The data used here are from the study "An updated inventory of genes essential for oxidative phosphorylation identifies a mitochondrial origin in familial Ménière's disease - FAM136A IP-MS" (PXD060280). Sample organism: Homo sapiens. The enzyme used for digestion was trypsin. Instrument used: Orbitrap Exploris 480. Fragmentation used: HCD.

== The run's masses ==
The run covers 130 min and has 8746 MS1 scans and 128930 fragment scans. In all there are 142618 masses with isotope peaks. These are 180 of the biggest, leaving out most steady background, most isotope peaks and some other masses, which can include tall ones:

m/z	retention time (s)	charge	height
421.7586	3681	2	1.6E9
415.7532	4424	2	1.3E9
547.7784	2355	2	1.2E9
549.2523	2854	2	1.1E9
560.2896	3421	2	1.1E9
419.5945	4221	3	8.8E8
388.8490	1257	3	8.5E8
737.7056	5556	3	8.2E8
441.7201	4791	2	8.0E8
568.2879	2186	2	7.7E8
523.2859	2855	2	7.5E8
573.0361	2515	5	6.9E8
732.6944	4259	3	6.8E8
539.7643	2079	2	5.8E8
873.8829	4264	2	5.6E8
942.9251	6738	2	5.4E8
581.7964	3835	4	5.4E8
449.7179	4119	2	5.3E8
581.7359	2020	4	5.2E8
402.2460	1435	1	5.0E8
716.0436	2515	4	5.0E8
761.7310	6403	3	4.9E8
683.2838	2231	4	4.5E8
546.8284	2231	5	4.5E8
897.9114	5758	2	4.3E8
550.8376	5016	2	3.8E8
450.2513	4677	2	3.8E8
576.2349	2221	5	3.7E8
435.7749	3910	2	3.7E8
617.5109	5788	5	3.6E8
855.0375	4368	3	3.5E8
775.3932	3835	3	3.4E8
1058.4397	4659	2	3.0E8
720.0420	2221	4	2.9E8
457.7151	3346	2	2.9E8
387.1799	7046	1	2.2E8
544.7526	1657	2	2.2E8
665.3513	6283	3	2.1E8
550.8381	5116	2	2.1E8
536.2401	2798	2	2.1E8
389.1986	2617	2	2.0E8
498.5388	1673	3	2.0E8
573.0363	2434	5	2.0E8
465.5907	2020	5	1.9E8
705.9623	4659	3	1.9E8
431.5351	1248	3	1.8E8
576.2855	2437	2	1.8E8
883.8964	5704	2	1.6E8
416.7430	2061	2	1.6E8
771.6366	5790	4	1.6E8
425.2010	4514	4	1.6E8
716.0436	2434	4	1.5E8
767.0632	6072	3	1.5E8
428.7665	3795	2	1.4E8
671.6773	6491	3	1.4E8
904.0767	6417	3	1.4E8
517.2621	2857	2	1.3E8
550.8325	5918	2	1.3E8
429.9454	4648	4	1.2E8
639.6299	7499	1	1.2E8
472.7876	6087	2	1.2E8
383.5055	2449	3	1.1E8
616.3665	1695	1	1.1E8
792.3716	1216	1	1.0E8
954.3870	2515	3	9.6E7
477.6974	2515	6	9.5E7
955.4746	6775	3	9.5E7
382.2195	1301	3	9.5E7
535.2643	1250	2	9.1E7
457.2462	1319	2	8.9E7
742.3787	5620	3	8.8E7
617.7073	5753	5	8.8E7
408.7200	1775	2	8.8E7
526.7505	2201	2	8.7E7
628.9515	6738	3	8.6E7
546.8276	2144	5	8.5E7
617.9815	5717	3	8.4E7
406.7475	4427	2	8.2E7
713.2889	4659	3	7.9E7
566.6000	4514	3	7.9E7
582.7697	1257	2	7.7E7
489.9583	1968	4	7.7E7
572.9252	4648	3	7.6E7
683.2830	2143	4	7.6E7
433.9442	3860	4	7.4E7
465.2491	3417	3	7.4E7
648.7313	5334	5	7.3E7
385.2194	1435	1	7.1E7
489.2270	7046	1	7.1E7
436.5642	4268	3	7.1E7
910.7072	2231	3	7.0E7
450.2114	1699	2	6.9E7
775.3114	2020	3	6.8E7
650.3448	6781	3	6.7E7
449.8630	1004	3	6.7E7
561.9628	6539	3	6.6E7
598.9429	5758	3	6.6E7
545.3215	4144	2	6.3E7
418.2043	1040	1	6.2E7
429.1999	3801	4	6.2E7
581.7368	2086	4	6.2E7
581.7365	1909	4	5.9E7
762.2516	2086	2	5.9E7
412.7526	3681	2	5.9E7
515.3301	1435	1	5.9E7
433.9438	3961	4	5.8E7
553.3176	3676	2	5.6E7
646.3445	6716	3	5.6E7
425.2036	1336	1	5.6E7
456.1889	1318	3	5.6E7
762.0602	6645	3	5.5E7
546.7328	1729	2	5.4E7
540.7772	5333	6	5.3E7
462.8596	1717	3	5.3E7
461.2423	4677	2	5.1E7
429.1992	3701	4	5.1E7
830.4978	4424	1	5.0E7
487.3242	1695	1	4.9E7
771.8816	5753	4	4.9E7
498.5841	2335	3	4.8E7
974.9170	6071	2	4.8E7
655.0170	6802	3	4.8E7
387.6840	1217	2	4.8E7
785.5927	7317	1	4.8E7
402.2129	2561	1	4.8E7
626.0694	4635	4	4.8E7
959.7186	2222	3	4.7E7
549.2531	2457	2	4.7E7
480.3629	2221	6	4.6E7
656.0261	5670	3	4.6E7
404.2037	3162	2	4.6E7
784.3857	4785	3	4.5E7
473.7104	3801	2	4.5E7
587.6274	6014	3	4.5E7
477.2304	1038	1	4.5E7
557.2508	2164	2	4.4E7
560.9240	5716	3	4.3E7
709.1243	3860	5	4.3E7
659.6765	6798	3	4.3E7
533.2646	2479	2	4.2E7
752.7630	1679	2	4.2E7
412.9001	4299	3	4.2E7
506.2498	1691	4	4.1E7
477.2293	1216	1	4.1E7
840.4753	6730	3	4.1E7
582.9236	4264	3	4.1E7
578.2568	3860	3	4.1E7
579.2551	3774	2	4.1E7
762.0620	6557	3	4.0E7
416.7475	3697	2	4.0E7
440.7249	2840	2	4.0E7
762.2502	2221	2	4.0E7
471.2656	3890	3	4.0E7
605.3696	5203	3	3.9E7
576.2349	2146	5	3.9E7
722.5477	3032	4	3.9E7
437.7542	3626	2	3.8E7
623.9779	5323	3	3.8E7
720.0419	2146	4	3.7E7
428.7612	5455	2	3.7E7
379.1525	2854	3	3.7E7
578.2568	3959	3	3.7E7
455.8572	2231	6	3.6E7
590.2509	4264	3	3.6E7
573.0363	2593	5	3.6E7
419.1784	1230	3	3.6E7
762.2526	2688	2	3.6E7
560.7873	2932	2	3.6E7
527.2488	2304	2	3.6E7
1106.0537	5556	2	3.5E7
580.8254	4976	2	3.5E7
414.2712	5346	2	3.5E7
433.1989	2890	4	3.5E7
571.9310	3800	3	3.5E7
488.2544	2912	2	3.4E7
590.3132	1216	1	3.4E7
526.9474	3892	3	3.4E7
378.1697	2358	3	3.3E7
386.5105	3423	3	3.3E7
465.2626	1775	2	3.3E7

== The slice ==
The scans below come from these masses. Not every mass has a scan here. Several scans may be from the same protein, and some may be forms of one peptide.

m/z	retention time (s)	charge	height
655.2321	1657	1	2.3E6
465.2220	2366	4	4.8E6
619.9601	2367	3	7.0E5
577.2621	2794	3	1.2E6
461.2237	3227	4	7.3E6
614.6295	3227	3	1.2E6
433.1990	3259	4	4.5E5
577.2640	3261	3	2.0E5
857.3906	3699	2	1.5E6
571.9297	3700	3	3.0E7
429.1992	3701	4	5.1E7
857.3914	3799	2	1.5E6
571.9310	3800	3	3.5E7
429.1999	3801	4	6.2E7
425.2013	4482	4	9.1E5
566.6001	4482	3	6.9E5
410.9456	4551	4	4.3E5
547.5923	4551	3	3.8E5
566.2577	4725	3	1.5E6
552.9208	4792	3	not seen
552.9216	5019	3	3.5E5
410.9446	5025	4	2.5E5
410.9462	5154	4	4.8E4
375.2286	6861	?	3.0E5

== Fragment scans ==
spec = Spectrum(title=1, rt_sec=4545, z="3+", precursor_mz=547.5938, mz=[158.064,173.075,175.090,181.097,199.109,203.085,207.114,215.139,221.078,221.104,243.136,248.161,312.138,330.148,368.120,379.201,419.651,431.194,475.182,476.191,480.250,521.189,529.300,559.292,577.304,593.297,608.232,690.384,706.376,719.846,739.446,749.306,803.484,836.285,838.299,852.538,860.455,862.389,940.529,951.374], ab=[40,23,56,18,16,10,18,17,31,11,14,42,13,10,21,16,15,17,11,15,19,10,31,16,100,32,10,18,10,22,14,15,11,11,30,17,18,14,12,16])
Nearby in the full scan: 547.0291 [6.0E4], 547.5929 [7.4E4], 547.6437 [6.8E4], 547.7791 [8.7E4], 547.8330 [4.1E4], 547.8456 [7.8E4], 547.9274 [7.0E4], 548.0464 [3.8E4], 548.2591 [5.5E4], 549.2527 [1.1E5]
Matches:
* CVDDHMHLIPTMTK	0.99
Fragment annotation:
248.161 y2
379.201 y3
480.250 y4
577.304 y5
690.384 y6
940.529 y8
719.846 y12 2+
203.085 b2
838.299 b7
419.651 b7 2+
951.374 b8
476.191 b8 2+
181.097 y3-H2O 2+
559.292 y5-H2O
175.090 a2
199.109 internal-PT
312.138 internal-PTM-H2O
330.148 internal-PTM
368.120 internal-DDH
431.194 internal-PTMT

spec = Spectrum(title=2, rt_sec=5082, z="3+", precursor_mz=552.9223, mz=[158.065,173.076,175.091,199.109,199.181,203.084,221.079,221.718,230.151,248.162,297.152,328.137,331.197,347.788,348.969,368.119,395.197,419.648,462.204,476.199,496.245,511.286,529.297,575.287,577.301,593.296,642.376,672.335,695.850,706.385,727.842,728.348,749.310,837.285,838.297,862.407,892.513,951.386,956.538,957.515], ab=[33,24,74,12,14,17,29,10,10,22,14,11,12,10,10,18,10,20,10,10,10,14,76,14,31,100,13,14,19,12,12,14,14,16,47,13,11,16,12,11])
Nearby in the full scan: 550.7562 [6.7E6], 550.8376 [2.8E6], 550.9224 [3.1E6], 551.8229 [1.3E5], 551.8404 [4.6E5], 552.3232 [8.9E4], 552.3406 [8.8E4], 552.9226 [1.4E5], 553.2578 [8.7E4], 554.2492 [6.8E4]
Against scan 1, this peptide measures about 15.99 Da heavier. Recurring here: that scan's b2, b7, b7 2+, b8, b8 2+ and y2. Moved by the same mass, divided by the ion's charge: that scan's y3 to 395.197, y4 to 496.245, y5 to 593.296, y6 to 706.385, y12 2+ to 727.842.
Matches:
* CVDDHMHLIPTM[+15.9949]TK	0.99
Fragment annotation:
248.162 y2
395.197 y3
496.245 y4
593.296 y5
297.152 y5 2+
706.385 y6
956.538 y8
727.842 y12 2+
203.084 b2
838.297 b7
419.648 b7 2+
951.386 b8
476.199 b8 2+
230.151 y2-H2O
331.197 y3-CH4SO
529.297 y5-CH4SO
575.287 y5-H2O
175.091 a2
199.109 internal-PT
368.119 internal-DDH
728.348 y12 2+ isotope

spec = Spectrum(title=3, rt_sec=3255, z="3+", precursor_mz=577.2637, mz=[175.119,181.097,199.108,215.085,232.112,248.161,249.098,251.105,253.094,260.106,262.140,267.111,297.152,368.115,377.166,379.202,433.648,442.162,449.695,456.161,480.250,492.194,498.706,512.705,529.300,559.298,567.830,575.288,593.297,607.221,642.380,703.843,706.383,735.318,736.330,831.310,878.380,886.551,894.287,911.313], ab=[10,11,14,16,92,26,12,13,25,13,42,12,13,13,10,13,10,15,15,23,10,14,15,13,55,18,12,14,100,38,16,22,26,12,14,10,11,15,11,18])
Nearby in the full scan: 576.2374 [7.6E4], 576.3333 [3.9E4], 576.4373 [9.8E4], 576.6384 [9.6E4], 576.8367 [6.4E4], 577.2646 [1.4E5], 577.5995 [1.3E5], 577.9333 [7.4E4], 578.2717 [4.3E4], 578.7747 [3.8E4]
Relative to scan 2, this peptide measures about 73.02 Da heavier. Shared peaks include scan 2's y2, y5, y5 2+ and y6. Moved by the same mass, divided by the ion's charge: that scan's b7 to 911.313, b7 2+ to 456.161, b8 2+ to 512.705.
Matches:
* C[+57.0215]VDDHM[+15.9949]HLIPTM[+15.9949]TK	0.80
* C[+57.0215]VDDHM[+15.9949]HLIP[+15.9949]TMTK	0.10
These differ only in where the modification sits.
Fragment annotation for the leading candidate:
248.161 y2
593.297 y5
297.152 y5 2+
706.383 y6
260.106 b2
911.313 b7
456.161 b7 2+
512.705 b8 2+
529.300 y5-CH4SO
575.288 y5-H2O
642.380 y6-CH4SO
232.112 a2
181.097 internal-PT-H2O
199.108 internal-PT
253.094 internal-DH

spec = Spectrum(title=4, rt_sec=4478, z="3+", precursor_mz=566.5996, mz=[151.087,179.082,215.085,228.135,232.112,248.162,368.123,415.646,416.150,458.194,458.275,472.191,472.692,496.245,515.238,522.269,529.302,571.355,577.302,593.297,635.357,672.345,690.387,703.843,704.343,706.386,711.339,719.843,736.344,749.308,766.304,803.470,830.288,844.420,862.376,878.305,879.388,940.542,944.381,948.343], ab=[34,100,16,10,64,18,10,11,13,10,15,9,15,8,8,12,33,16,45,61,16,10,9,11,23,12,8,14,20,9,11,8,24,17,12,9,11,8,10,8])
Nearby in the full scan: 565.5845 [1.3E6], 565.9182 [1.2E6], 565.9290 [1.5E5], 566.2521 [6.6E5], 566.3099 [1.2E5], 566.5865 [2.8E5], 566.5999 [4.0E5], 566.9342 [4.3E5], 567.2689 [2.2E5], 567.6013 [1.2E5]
Relative to scan 1, the neutral mass is about 57.02 Da heavier. Recurring here: scan 1's y2, y5, y6 and y12 2+.
Matches:
* C[+57.0215]VDDHMHLIPTMTK	0.90
Fragment annotation:
248.162 y2
577.302 y5
690.387 y6
803.470 y7
719.843 y12 2+
711.339 y12-NH3 2+
232.112 a2
368.123 internal-DDH

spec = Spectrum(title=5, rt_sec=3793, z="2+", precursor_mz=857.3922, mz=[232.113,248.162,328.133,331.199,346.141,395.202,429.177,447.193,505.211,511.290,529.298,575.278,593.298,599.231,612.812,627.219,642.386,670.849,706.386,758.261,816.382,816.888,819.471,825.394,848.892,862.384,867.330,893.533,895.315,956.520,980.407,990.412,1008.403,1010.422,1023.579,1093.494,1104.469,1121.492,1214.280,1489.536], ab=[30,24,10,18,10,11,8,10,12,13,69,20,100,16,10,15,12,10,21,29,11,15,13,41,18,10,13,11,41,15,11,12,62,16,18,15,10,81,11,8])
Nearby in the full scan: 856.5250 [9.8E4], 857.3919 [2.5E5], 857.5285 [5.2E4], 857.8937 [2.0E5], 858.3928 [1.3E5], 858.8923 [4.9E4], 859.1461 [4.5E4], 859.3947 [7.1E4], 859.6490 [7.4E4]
Compared with scan 2, this peptide measures about 57.02 Da heavier. Shared peaks include scan 2's y2, y3, y5, y6 and y8. Moved by the same mass: scan 2's b7 to 895.315, b8 to 1008.403.
Matches:
* C[+57.0215]VDDHMHLIPTM[+15.9949]TK	0.99
Fragment annotation:
248.162 y2
395.202 y3
593.298 y5
706.386 y6
819.471 y7
956.520 y8
612.812 y10 2+
627.219 b5
758.261 b6
895.315 b7
1008.403 b8
1121.492 b9
331.199 y3-CH4SO
529.298 y5-CH4SO
575.278 y5-H2O
642.386 y6-CH4SO
232.113 a2
867.330 a7
980.407 a8
1093.494 a9
825.394 parent-CH4SO 2+
848.892 parent-NH3 2+
328.133 internal-PTM[+15.9949]-H2O
346.141 internal-PTM[+15.9949]
447.193 internal-PTM[+15.9949]T

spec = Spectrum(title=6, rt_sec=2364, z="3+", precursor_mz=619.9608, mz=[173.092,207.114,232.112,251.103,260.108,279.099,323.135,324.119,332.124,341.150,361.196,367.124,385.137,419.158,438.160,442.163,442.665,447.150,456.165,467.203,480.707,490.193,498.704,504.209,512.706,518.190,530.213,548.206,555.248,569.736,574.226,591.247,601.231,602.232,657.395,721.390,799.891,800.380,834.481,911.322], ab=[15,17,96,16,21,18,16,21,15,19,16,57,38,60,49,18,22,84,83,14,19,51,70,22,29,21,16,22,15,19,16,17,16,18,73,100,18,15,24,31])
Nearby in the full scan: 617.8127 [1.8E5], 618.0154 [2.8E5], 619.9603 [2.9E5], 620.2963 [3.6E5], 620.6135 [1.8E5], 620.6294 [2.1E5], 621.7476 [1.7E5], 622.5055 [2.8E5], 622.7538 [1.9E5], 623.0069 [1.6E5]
Matches:
* C[+57.0215]VDDHM[+15.9949]HLIPTM[+15.9949]TKK	0.90
Fragment annotation:
721.390 y6
361.196 y6 2+
834.481 y7
799.891 y13 2+
260.108 b2
911.322 b7
456.165 b7 2+
512.706 b8 2+
657.395 y6-CH4SO
447.150 b7-H2O 2+
232.112 a2

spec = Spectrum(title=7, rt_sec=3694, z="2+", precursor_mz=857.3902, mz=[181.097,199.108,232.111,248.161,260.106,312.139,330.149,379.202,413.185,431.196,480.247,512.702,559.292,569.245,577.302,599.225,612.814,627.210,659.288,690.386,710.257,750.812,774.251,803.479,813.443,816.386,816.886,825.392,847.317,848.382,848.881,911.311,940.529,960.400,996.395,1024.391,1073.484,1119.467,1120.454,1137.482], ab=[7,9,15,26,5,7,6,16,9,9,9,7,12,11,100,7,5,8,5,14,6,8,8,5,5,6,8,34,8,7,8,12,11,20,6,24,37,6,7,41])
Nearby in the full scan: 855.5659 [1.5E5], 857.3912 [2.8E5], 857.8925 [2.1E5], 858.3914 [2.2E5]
Against scan 4, this peptide measures about 15.99 Da heavier. Recurring here: that scan's y2, y5 and y6.
Matches:
* C[+57.0215]VDDHM[+15.9949]HLIPTMTK	0.99
Fragment annotation:
248.161 y2
379.202 y3
480.247 y4
577.302 y5
690.386 y6
940.529 y8
612.814 y10 2+
260.106 b2
774.251 b6
911.311 b7
1024.391 b8
512.702 b8 2+
1137.482 b9
569.245 b9 2+
559.292 y5-H2O
710.257 b6-CH4SO
847.317 b7-CH4SO
960.400 b8-CH4SO
1073.484 b9-CH4SO
1119.467 b9-H2O
659.288 b11-H2O 2+
232.111 a2
825.392 parent-CH4SO 2+
848.382 parent-H2O 2+
848.881 parent-NH3 2+
181.097 internal-PT-H2O
199.108 internal-PT
312.139 internal-PTM-H2O
330.149 internal-PTM
431.196 internal-PTMT

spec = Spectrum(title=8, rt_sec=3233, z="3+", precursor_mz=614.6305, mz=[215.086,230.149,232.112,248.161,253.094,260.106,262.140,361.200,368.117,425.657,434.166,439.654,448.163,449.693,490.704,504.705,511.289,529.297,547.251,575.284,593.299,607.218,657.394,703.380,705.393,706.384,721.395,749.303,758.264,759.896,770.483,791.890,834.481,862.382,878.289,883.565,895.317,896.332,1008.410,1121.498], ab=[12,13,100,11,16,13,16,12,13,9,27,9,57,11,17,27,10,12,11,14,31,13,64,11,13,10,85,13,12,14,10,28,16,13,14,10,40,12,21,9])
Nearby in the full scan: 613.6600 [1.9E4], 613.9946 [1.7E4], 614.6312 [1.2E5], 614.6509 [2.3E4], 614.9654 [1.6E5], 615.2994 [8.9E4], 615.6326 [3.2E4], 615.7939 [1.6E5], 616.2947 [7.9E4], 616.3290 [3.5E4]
Compared with scan 6, this peptide measures about 15.99 Da lighter. The peaks in common include scan 6's b2, y6, y6 2+ and y7. Shifted by that mass, divided by the ion's charge: scan 6's b7 to 895.317, b7 2+ to 448.163, b8 2+ to 504.705, y13 2+ to 791.890.
Matches:
* C[+57.0215]VDDHMHLIPTM[+15.9949]TKK	0.90
Fragment annotation:
721.395 y6
361.200 y6 2+
834.481 y7
791.890 y13 2+
260.106 b2
758.264 b6
895.317 b7
448.163 b7 2+
1008.410 b8
504.705 b8 2+
1121.498 b9
657.394 y6-CH4SO
703.380 y6-H2O
770.483 y7-CH4SO
883.565 y8-CH4SO
759.896 y13-CH4SO 2+
232.112 a2
593.299 parent-CH4SO 3+
230.149 internal-TK
253.094 internal-DH
575.284 internal-PTM[+15.9949]TK

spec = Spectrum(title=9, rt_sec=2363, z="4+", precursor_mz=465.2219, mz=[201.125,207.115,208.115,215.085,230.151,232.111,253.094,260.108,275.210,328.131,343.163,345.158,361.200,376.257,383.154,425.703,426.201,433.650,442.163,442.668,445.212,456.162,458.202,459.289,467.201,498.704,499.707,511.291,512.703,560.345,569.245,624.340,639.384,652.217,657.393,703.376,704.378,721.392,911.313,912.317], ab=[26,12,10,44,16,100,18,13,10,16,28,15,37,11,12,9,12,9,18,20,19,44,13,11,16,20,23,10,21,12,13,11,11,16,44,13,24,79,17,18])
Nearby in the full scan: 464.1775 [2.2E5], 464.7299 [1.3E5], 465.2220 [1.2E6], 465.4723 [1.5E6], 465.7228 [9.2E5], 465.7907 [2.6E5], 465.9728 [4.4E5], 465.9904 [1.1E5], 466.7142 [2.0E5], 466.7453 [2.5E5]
The same neutral mass as scan 6, at another charge and at about the same time. Shared peaks include scan 6's b2, b7, b7 2+, b8 2+, y6 and y6 2+.
Matches:
* C[+57.0215]VDDHM[+15.9949]HLIPTM[+15.9949]TKK	0.98
Fragment annotation:
275.210 y2
376.257 y3
624.340 y5
721.392 y6
361.200 y6 2+
260.108 b2
911.313 b7
456.162 b7 2+
512.703 b8 2+
569.245 b9 2+
560.345 y5-CH4SO
657.393 y6-CH4SO
703.376 y6-H2O
232.111 a2
230.151 internal-TK
253.094 internal-DH
912.317 b7 isotope

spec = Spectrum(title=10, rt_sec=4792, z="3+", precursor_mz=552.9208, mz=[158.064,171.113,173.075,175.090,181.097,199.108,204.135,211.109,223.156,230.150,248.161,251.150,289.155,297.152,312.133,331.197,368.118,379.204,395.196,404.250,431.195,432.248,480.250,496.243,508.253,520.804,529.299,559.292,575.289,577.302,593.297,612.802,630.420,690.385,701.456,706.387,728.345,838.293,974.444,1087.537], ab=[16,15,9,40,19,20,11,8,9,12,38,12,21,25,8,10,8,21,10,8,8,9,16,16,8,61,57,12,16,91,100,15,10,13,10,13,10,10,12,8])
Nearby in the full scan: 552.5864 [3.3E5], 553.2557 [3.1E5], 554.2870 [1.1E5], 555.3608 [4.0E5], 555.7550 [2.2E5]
Relative to scan 7, this peptide measures about 57.03 Da lighter. Recurring here: that scan's y2, y3, y4, y5 and y6.
Matches:
* CVDDHM[+15.9949]HLIPTMTK	0.65
* CVDDHMHLIPTM[+15.9949]TK	0.20
These differ only in where the modification sits.
Fragment annotation for the leading candidate:
248.161 y2
379.204 y3
480.250 y4
577.302 y5
289.155 y5 2+
690.385 y6
230.150 y2-H2O
181.097 y3-H2O 2+
559.292 y5-H2O
175.090 a2
368.118 internal-DDH
431.195 internal-PTMT

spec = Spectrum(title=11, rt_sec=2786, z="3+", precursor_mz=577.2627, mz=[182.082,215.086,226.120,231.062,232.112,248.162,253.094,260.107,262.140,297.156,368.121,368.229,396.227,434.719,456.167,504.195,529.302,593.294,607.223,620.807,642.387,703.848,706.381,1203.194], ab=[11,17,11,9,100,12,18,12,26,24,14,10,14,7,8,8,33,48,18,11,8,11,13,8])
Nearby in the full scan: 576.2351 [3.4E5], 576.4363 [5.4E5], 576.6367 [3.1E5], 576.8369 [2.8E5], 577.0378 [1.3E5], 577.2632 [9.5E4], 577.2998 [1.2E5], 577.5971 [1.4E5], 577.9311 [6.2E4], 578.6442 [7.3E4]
Relative to scan 5, the neutral mass is about 16.00 Da heavier. The peaks in common include scan 5's y2, y5 and y6. Moved by the same mass, divided by the ion's charge: that scan's y10 2+ to 620.807.
Matches:
* C[+57.0215]VDDHM[+15.9949]HLIPTM[+15.9949]TK	0.90
Fragment annotation:
248.162 y2
593.294 y5
297.156 y5 2+
706.381 y6
620.807 y10 2+
260.107 b2
456.167 b7 2+
529.302 y5-CH4SO
642.387 y6-CH4SO
232.112 a2
231.062 internal-DD
253.094 internal-DH
368.121 internal-DDH

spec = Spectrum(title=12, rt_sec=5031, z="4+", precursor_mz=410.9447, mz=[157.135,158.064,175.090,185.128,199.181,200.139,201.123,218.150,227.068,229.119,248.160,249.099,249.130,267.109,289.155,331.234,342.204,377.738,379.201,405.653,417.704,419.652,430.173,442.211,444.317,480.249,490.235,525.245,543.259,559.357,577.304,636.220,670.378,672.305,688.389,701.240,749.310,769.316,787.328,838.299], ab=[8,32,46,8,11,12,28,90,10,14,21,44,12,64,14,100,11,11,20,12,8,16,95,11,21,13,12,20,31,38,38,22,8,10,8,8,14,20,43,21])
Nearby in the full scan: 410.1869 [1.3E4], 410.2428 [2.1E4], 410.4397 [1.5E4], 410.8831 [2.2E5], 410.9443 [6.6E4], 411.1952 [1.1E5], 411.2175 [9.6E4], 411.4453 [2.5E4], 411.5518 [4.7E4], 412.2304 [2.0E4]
Same neutral mass as scan 1, in a different charge state, but 8 min later. Recurring here: that scan's b7, b7 2+, y2, y3, y4 and y5.
Matches:
* CVDDHMHLIPTMTK	0.90
Fragment annotation:
248.160 y2
379.201 y3
480.249 y4
577.304 y5
289.155 y5 2+
701.240 b6
838.299 b7
419.652 b7 2+
175.090 a2

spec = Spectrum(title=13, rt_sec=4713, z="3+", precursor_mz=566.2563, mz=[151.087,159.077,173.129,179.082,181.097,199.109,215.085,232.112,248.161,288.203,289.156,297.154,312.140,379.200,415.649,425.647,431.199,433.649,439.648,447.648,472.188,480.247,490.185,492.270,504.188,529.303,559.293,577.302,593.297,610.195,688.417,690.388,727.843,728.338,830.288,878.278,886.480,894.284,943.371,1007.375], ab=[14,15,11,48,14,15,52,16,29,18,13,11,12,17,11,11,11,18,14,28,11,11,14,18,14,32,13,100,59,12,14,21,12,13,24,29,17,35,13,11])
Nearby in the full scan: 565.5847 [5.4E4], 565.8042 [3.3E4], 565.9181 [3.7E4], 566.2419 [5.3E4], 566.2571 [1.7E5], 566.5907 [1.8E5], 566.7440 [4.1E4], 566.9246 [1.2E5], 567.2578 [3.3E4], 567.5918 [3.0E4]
Compared with scan 7, the neutral mass is about 17.02 Da lighter. Shared peaks include that scan's y2, y3, y4, y5 and y6. Moved by the same mass, divided by the ion's charge: scan 7's b7 to 894.284, b8 to 1007.375, b8 2+ to 504.188.
Matches:
* C[+39.9949]VDDHM[+15.9949]HLIPTMTK	0.70
Fragment annotation:
248.161 y2
379.200 y3
480.247 y4
577.302 y5
289.156 y5 2+
690.388 y6
727.843 y12 2+
610.195 b5
894.284 b7
447.648 b7 2+
1007.375 b8
504.188 b8 2+
181.097 y3-H2O 2+
232.112 y4-NH3 2+
559.293 y5-H2O
830.288 b7-CH4SO
943.371 b8-CH4SO
215.085 a2
199.109 internal-PT
431.199 internal-PTMT
728.338 y12 2+ isotope

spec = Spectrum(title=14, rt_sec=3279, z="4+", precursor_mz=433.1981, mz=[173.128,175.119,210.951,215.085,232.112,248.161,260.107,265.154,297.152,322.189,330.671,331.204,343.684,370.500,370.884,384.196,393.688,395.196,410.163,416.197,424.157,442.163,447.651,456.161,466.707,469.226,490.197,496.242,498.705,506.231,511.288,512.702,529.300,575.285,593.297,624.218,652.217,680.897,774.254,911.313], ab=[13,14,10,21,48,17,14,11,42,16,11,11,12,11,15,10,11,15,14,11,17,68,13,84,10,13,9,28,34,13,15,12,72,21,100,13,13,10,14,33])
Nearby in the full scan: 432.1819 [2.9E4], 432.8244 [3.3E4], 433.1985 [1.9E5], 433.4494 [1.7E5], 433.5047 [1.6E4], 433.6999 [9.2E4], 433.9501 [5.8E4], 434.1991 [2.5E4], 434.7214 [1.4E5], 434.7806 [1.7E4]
Same neutral mass as scan 11, at another charge, but 8 min later. Shared peaks include scan 11's b2, b7 2+, y2, y5 and y5 2+.
Matches:
* C[+57.0215]VDDHM[+15.9949]HLIPTM[+15.9949]TK	0.98
Fragment annotation:
248.161 y2
395.196 y3
496.242 y4
593.297 y5
297.152 y5 2+
260.107 b2
774.254 b6
911.313 b7
456.161 b7 2+
512.702 b8 2+
529.300 y5-CH4SO
575.285 y5-H2O
265.154 y5-CH4SO 2+
232.112 a2

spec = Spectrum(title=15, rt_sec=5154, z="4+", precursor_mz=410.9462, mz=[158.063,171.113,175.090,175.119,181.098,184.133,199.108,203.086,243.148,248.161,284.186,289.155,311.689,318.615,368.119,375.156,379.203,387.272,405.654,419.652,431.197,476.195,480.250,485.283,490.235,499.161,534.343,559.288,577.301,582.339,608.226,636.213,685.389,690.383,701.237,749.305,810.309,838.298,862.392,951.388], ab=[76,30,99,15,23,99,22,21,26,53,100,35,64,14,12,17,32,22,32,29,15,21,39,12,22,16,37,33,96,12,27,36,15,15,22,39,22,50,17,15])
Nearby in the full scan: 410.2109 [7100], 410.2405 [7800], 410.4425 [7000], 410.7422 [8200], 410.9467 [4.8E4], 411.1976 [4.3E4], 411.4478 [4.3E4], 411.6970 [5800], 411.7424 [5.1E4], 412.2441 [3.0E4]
Same neutral mass as scan 1, in a different charge state, but 10 min later. Shared peaks include scan 1's b7 2+, b8, b8 2+, y2, y3, y4, y5 and y6.
Matches:
* CVDDHMHLIPTMTK	0.99
Fragment annotation:
248.161 y2
379.203 y3
480.250 y4
577.301 y5
289.155 y5 2+
690.383 y6
203.086 b2
701.237 b6
838.298 b7
419.652 b7 2+
951.388 b8
476.195 b8 2+
181.098 y3-H2O 2+
559.288 y5-H2O
175.090 a2
810.309 a7
171.113 internal-PT-CO
199.108 internal-PT
368.119 internal-DDH
431.197 internal-PTMT
499.161 internal-DDHM

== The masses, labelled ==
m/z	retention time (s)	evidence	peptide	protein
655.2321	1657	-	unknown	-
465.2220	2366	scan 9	C[+57.0215]VDDHM[+15.9949]HLIPTM[+15.9949]TKK	FAM136A
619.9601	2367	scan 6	C[+57.0215]VDDHM[+15.9949]HLIPTM[+15.9949]TKK	FAM136A
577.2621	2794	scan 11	C[+57.0215]VDDHM[+15.9949]HLIPTM[+15.9949]TK	FAM136A
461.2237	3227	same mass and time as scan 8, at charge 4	C[+57.0215]VDDHMHLIPTM[+15.9949]TKK	FAM136A
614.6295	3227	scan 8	C[+57.0215]VDDHMHLIPTM[+15.9949]TKK	FAM136A
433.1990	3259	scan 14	C[+57.0215]VDDHM[+15.9949]HLIPTM[+15.9949]TK	FAM136A
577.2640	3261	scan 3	C[+57.0215]VDDHM[+15.9949]HLIPTM[+15.9949]TK (site uncertain)	FAM136A
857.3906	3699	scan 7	C[+57.0215]VDDHM[+15.9949]HLIPTMTK	FAM136A
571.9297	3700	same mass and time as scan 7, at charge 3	C[+57.0215]VDDHM[+15.9949]HLIPTMTK	FAM136A
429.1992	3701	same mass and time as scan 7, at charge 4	C[+57.0215]VDDHM[+15.9949]HLIPTMTK	FAM136A
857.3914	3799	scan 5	C[+57.0215]VDDHMHLIPTM[+15.9949]TK	FAM136A
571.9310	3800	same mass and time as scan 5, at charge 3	C[+57.0215]VDDHMHLIPTM[+15.9949]TK	FAM136A
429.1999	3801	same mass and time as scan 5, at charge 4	C[+57.0215]VDDHMHLIPTM[+15.9949]TK	FAM136A
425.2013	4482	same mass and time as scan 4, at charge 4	C[+57.0215]VDDHMHLIPTMTK	FAM136A
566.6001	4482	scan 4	C[+57.0215]VDDHMHLIPTMTK	FAM136A
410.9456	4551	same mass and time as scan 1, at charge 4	CVDDHMHLIPTMTK	FAM136A
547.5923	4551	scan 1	CVDDHMHLIPTMTK	FAM136A
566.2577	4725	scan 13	C[+39.9949]VDDHM[+15.9949]HLIPTMTK (uncertain)	FAM136A, if the peptide is right
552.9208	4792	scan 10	CVDDHM[+15.9949]HLIPTMTK (site uncertain)	FAM136A
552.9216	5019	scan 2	CVDDHMHLIPTM[+15.9949]TK	FAM136A
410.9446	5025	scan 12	CVDDHMHLIPTMTK	FAM136A
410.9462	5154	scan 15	CVDDHMHLIPTMTK	FAM136A
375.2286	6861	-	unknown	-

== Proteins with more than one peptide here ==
- Scans 1, 2, 3, 4, 5, 6, 7, 8, 9, 10, 11, 12, 14 and 15: 2 peptides of Protein FAM136A (FAM136A, Q96C01). These scans cover residues 114-128 of its 138 residues. Scan 13 may belong here too.